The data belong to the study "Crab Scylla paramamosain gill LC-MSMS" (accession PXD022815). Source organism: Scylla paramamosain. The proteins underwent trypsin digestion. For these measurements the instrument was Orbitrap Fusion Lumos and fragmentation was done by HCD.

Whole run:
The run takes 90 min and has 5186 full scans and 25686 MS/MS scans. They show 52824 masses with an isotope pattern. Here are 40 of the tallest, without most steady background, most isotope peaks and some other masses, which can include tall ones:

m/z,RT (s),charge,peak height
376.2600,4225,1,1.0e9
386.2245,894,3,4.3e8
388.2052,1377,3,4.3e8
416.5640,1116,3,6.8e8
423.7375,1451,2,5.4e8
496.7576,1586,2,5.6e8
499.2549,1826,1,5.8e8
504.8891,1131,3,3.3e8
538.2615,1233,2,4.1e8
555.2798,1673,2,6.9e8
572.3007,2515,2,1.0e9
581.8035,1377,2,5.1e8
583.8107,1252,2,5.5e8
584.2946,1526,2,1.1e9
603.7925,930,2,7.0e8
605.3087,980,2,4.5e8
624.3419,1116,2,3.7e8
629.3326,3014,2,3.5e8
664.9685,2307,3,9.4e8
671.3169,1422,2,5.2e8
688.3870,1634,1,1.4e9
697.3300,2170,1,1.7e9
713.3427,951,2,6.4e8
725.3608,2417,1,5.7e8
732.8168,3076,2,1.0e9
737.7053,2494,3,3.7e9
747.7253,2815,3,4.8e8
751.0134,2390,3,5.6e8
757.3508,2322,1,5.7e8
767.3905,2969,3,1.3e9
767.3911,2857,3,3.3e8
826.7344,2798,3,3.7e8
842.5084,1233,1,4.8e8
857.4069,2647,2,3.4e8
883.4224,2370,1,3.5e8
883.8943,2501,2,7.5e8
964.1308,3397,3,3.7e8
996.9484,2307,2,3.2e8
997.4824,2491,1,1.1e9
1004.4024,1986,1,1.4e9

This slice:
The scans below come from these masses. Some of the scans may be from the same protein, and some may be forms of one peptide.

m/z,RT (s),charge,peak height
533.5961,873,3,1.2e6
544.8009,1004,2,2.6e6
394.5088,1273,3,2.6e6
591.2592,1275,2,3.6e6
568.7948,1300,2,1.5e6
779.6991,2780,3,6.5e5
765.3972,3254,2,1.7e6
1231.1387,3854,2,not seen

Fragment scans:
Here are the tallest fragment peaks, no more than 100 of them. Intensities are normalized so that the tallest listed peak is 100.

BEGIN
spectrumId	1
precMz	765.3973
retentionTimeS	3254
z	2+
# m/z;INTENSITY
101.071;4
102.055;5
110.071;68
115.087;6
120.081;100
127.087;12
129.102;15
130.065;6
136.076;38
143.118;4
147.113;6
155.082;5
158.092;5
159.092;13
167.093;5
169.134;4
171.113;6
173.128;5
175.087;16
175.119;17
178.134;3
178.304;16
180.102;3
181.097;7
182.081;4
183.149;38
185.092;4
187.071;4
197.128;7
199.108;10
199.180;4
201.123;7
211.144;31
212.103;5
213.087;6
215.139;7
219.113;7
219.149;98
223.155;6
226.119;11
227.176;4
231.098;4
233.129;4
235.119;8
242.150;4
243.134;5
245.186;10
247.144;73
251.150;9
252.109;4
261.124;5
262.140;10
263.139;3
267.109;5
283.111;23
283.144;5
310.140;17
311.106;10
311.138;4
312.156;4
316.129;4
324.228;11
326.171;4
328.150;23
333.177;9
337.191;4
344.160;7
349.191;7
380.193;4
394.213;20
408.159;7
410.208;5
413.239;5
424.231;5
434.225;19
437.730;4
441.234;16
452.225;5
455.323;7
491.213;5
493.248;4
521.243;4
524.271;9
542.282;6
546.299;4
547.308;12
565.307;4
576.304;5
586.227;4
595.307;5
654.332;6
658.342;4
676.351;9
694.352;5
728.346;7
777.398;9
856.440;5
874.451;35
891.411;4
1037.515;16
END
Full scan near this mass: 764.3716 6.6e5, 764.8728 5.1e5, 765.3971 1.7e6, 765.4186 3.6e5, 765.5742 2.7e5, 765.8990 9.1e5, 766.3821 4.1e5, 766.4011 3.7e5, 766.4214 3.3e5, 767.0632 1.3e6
Top hit: FVFVYPTELTADK (prob. 0.99)
Labelled peaks:
* 147.11 = y1
* 262.14 = y2
* 333.18 = y3
* 434.23 = y4
* 547.31 = y5
* 676.35 = y6
* 777.40 = y7
* 874.45 = y8
* 437.73 = y8^2+
* 1037.52 = y9
* 247.14 = b2
* 394.21 = b3
* 129.10 = y1-18
* 658.34 = y6-18
* 380.19 = y7-18^2+
* 856.44 = y8-18
* 219.15 = a2
* 171.11 = int PT-28
* 181.10 = int PT-18
* 187.07 = int AD
* 197.13 = int LT-18
* 199.11 = int PT
* 213.09 = int TE-18
* 215.14 = int LT
* 231.10 = int TE
* 233.13 = int YP-28
* 243.13 = int EL
* 261.12 = int YP
* 263.14 = int VY
* 310.14 = int PTE-18
* 328.15 = int PTE
* 410.21 = int FVY
* 441.23 = int PTEL
* 491.21 = int YPTE
* 542.28 = int PTELT
* 102.06 = immonium E
* 120.08 = immonium F
* 136.08 = immonium Y

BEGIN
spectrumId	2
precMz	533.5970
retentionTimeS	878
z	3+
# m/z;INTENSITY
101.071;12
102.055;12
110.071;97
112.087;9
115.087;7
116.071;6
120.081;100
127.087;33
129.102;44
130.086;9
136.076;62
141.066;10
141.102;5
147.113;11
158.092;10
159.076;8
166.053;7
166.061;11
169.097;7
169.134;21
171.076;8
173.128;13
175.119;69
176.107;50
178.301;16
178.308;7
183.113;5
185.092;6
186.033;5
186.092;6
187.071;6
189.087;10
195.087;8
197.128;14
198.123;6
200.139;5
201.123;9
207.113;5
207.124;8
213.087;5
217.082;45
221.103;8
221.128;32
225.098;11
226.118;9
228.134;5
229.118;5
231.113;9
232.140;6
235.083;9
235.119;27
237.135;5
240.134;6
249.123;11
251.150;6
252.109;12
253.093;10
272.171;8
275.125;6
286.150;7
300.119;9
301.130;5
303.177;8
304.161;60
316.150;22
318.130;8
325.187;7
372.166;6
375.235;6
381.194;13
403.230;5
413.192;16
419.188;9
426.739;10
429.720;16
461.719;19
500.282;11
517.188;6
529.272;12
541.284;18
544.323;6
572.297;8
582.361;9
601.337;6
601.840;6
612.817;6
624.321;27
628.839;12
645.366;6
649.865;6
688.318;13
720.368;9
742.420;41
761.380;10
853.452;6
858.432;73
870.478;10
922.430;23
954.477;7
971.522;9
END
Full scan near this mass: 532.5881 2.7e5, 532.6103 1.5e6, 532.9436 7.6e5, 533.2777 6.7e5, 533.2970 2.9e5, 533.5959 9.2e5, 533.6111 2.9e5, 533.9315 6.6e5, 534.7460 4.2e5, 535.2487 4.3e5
Top hit: FTSEVLPHM[Oxidation]ATHGR (prob. 0.85) / none of these (prob. 0.15)
Labelled peaks:
* 175.12 = y1
* 232.14 = y2
* 541.28 = y5
* 688.32 = y6
* 413.19 = y7^2+
* 922.43 = y8
* 461.72 = y8^2+
* 249.12 = b2
* 158.09 = y1-17
* 624.32 = y6-64
* 761.38 = y7-64
* 381.19 = y7-64^2+
* 858.43 = y8-64
* 429.72 = y8-64^2+
* 971.52 = y9-64
* 231.11 = b2-18
* 221.13 = a2
* 300.12 = int TSE-18
* 316.15 = int SEV
* 318.13 = int TSE
* 102.06 = immonium E
* 110.07 = immonium H
* 112.09 = immonium R-17
* 120.08 = immonium F
Likely also present: YPDNRPHGYPLDR, charge 3, m/z 533.93; its peaks: y3 403.23, y4 500.28, y6 720.37, y8 954.48

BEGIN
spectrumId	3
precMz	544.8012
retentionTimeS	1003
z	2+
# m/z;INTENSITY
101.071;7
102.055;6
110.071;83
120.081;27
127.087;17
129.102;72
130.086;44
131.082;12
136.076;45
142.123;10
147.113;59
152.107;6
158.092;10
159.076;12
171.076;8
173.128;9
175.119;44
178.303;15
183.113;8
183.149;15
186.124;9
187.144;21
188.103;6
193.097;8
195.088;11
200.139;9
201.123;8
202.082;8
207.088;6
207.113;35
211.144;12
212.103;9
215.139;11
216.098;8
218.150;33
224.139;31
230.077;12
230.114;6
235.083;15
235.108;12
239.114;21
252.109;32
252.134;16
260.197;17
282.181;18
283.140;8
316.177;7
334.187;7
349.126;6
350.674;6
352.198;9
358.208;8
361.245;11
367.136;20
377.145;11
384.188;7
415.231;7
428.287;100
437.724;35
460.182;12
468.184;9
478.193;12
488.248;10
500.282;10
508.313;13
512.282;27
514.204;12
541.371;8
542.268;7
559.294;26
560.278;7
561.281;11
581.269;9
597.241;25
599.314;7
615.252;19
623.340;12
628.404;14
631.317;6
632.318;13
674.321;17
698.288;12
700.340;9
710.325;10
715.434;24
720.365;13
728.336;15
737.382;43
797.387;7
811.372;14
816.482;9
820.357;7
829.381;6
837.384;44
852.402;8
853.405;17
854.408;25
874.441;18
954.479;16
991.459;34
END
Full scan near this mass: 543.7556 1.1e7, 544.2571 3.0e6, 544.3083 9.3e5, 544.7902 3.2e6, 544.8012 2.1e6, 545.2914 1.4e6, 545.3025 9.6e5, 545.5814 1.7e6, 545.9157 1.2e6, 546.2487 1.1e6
Top hit: ASNTSSIPIAK (prob. 0.99)
Labelled peaks:
* 147.11 = y1
* 218.15 = y2
* 428.29 = y4
* 541.37 = y5
* 628.40 = y6
* 715.43 = y7
* 816.48 = y8
* 159.08 = b2
* 129.10 = y1-18
* 130.09 = y1-17
* 200.14 = y2-18
* 201.12 = y2-17
* 500.28 = y10-18^2+
* 131.08 = a2

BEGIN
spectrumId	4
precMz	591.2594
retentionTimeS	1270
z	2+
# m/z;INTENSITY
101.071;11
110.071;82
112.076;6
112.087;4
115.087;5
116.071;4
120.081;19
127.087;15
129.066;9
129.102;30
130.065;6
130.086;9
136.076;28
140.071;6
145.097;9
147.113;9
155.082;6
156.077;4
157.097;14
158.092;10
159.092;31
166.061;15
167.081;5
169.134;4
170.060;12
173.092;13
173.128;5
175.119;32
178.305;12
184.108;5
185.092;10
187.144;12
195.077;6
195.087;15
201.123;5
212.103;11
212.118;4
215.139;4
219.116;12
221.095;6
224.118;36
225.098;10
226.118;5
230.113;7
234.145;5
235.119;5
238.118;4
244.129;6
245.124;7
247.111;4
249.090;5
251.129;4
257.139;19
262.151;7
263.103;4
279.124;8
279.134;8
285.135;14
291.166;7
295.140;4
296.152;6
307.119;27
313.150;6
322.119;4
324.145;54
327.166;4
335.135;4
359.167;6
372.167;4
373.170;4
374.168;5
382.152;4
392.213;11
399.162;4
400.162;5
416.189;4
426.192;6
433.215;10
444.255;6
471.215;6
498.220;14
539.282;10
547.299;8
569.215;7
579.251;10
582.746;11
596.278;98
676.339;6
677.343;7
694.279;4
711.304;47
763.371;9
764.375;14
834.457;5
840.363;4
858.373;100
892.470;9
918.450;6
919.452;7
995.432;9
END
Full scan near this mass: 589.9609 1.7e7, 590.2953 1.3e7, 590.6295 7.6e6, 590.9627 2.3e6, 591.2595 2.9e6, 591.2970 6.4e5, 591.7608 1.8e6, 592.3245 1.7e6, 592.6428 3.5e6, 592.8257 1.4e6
Top hit: WHFDYGNSR (prob. 0.99)
Labelled peaks:
* 175.12 = y1
* 262.15 = y2
* 433.22 = y4
* 596.28 = y5
* 711.30 = y6
* 858.37 = y7
* 995.43 = y8
* 498.22 = y8^2+
* 324.15 = b2
* 471.22 = b3
* 158.09 = y1-17
* 245.12 = y2-17
* 359.17 = y3-17
* 416.19 = y4-17
* 579.25 = y5-17
* 694.28 = y6-17
* 840.36 = y7-18
* 296.15 = a2
* 582.75 = precursor-17^2+
* 257.14 = int HF-28
* 263.10 = int FD
* 285.14 = int HF
* 335.14 = int YGN
* 400.16 = int HFD
* 110.07 = immonium H
* 112.09 = immonium R-17
* 120.08 = immonium F
* 136.08 = immonium Y
* 159.09 = immonium W

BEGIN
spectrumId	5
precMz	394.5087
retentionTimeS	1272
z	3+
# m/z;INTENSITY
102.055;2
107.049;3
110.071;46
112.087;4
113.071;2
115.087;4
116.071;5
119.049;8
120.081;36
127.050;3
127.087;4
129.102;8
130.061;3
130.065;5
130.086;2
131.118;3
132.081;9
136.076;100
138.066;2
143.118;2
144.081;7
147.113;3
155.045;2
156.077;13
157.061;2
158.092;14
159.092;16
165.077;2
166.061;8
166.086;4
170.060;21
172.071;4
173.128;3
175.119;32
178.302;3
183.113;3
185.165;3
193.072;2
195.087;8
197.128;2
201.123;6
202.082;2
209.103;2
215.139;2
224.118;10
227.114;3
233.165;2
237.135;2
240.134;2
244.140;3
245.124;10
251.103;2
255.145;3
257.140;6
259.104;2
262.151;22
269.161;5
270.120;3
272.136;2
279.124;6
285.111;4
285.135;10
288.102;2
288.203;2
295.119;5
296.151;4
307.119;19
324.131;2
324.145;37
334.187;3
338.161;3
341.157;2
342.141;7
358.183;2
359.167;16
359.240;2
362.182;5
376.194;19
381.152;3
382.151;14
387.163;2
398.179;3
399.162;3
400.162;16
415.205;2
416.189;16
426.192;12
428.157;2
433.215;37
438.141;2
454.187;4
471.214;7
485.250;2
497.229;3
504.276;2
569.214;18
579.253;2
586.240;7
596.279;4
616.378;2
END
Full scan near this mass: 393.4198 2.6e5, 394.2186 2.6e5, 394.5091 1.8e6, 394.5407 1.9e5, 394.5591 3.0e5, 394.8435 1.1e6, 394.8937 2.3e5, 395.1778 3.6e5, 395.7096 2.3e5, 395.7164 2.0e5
Same neutral mass as scan 4, at another charge and at about the same time. The peaks in common include scan 4's b2, b3, y1, y2, y4 and y5.
Top hit: WHFDYGNSR (prob. 0.99)
Labelled peaks:
* 175.12 = y1
* 262.15 = y2
* 376.19 = y3
* 433.22 = y4
* 596.28 = y5
* 324.15 = b2
* 471.21 = b3
* 586.24 = b4
* 158.09 = y1-17
* 244.14 = y2-18
* 245.12 = y2-17
* 358.18 = y3-18
* 359.17 = y3-17
* 415.21 = y4-18
* 416.19 = y4-17
* 579.25 = y5-17
* 296.15 = a2
* 172.07 = int GN
* 202.08 = int NS
* 257.14 = int HF-28
* 259.10 = int GNS
* 285.14 = int HF
* 400.16 = int HFD
* 110.07 = immonium H
* 112.09 = immonium R-17
* 120.08 = immonium F
* 136.08 = immonium Y
* 159.09 = immonium W

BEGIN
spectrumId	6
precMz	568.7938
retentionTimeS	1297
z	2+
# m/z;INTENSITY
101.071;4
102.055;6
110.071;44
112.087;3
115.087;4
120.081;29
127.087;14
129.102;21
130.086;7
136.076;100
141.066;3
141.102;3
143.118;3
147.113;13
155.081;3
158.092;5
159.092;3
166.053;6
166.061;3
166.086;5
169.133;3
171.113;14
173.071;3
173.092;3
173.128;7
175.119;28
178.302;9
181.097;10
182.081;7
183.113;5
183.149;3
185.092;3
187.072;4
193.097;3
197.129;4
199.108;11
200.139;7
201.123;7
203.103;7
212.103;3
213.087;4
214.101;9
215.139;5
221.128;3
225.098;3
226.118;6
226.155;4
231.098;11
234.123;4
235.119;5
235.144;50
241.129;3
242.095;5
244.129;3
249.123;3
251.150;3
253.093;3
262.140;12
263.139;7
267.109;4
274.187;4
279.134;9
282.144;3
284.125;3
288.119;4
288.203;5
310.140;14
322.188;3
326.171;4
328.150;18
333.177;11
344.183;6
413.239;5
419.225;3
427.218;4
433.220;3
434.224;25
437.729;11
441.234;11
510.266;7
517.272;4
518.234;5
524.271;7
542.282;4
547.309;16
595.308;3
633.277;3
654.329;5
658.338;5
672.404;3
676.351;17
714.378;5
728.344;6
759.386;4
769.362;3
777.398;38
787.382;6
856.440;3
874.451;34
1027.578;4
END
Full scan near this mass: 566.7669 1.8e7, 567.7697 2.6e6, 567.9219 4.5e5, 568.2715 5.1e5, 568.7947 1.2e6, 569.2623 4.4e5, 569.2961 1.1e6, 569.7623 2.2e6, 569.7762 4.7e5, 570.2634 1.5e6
Compared with scan 1, the neutral mass is about 393.21 Da lighter. Recurring here: that scan's y2, y3, y4, y5, y6, y7, y8 and y8^2+.
Top hit: VYPTELTADK (prob. 0.99)
Labelled peaks:
* 147.11 = y1
* 262.14 = y2
* 333.18 = y3
* 434.22 = y4
* 547.31 = y5
* 676.35 = y6
* 777.40 = y7
* 874.45 = y8
* 437.73 = y8^2+
* 263.14 = b2
* 129.10 = y1-18
* 130.09 = y1-17
* 244.13 = y2-18
* 658.34 = y6-18
* 759.39 = y7-18
* 856.44 = y8-18
* 235.14 = a2
* 155.08 = int TA-18
* 171.11 = int PT-28
* 173.09 = int TA
* 181.10 = int PT-18
* 187.07 = int AD
* 197.13 = int LT-18
* 199.11 = int PT
* 203.10 = int TE-28
* 213.09 = int TE-18
* 215.14 = int LT
* 231.10 = int TE
* 288.12 = int TAD
* 310.14 = int PTE-18
* 326.17 = int TEL-18
* 328.15 = int PTE
* 344.18 = int TEL
* 441.23 = int PTEL
* 542.28 = int PTELT
* 102.06 = immonium E
* 136.08 = immonium Y

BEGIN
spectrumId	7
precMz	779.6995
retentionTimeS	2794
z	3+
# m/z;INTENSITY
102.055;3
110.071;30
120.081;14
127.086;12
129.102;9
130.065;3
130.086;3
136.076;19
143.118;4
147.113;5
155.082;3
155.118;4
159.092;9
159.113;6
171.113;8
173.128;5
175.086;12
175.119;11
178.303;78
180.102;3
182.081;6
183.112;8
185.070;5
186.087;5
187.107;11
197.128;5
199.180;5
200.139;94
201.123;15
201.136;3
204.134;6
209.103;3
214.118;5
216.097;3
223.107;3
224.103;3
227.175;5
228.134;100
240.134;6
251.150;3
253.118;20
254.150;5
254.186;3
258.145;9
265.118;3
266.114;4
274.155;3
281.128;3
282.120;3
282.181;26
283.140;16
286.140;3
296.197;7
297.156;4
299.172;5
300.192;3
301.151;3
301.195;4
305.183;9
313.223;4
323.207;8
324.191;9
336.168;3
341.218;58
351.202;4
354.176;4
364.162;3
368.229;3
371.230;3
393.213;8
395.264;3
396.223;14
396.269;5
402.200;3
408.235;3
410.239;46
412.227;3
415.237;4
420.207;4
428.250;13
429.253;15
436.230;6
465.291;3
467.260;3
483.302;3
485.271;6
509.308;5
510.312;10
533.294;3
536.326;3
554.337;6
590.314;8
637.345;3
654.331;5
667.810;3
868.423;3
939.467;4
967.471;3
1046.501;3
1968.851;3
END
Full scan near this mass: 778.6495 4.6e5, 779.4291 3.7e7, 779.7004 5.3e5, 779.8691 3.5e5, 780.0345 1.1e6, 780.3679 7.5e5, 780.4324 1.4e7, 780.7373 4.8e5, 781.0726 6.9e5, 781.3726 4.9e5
Top hit: LGAGHPM[Oxidation]GPFELM[Oxidation]DYVGLDTGK (prob. 0.90)
Labelled peaks:
* 147.11 = y1
* 204.13 = y2
* 305.18 = y3
* 420.21 = y4
* 590.31 = y6
* 967.47 = y9
* 171.11 = b2
* 299.17 = b4
* 436.23 = b5
* 129.10 = y1-18
* 130.09 = y1-17
* 187.11 = y2-17
* 402.20 = y4-18
* 1046.50 = b11-64
* 143.12 = a2
* 408.24 = a5
* 102.06 = immonium E
* 110.07 = immonium H
* 120.08 = immonium F
* 136.08 = immonium Y

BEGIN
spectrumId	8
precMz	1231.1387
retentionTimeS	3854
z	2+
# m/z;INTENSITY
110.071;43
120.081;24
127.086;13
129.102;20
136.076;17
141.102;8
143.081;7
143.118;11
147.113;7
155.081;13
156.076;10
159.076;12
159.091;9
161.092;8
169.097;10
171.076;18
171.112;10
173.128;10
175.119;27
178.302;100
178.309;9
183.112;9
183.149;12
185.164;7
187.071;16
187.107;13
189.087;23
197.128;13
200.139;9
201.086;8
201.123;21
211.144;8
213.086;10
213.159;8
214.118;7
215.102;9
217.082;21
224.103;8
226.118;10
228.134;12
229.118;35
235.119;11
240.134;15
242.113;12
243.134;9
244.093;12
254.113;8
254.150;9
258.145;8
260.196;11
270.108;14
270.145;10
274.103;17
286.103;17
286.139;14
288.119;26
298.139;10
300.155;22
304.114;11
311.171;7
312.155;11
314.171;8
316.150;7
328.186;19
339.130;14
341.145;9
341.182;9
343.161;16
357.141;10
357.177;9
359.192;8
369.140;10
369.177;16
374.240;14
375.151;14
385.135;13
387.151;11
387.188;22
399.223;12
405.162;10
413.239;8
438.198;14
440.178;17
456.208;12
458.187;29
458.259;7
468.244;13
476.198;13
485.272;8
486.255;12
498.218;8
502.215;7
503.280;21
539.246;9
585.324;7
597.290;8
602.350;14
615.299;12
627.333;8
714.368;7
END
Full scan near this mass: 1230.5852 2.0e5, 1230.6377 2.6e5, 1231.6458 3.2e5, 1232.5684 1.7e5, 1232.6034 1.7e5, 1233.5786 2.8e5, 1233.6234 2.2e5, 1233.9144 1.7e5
Top hit: TSTDAVASVESADLVVEAIVENLK with an M+1 precursor (prob. 0.90)
Labelled peaks:
* 147.11 = y1
* 260.20 = y2
* 374.24 = y3
* 503.28 = y4
* 602.35 = y5
* 189.09 = b2
* 405.16 = b4
* 476.20 = b5
* 129.10 = y1-18
* 485.27 = y4-18
* 486.26 = y4-17
* 585.32 = y5-17
* 171.08 = b2-18
* 387.15 = b4-18
* 458.19 = b5-18
* 161.09 = a2

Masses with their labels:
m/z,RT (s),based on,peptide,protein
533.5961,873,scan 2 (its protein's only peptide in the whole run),FTSEVLPHM[Oxidation]ATHGR,15-oxoprostaglandin 13-reductase (A0AAW0SZZ3) (rests on one peptide)
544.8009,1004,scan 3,ASNTSSIPIAK,3-hydroxyacyl-CoA dehydrogenase (A0AAW0TFN9)
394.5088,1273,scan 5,WHFDYGNSR,Galectin (A0AAW0T3N2)
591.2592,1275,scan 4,WHFDYGNSR,Galectin (A0AAW0T3N2)
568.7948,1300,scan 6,VYPTELTADK,Galectin (A0AAW0T3N2)
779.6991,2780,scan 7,LGAGHPM[Oxidation]GPFELM[Oxidation]DYVGLDTGK,3-hydroxyacyl-CoA dehydrogenase (A0AAW0TFN9)
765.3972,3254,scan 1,FVFVYPTELTADK,Galectin (A0AAW0T3N2)
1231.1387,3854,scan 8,TSTDAVASVESADLVVEAIVENLK with an M+1 precursor,3-hydroxyacyl-CoA dehydrogenase (A0AAW0TFN9)

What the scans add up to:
- Scans 1, 4, 5 and 6: 3 peptides of Galectin (O3P69_018574, A0AAW0T3N2). These scans cover residues 269-281 and 326-334 of its 440 residues.
- Scans 3, 7 and 8: 3 peptides of 3-hydroxyacyl-CoA dehydrogenase (O3P69_016416, A0AAW0TFN9). These scans cover residues 96-119, 139-149 and 244-265 of its 309 residues.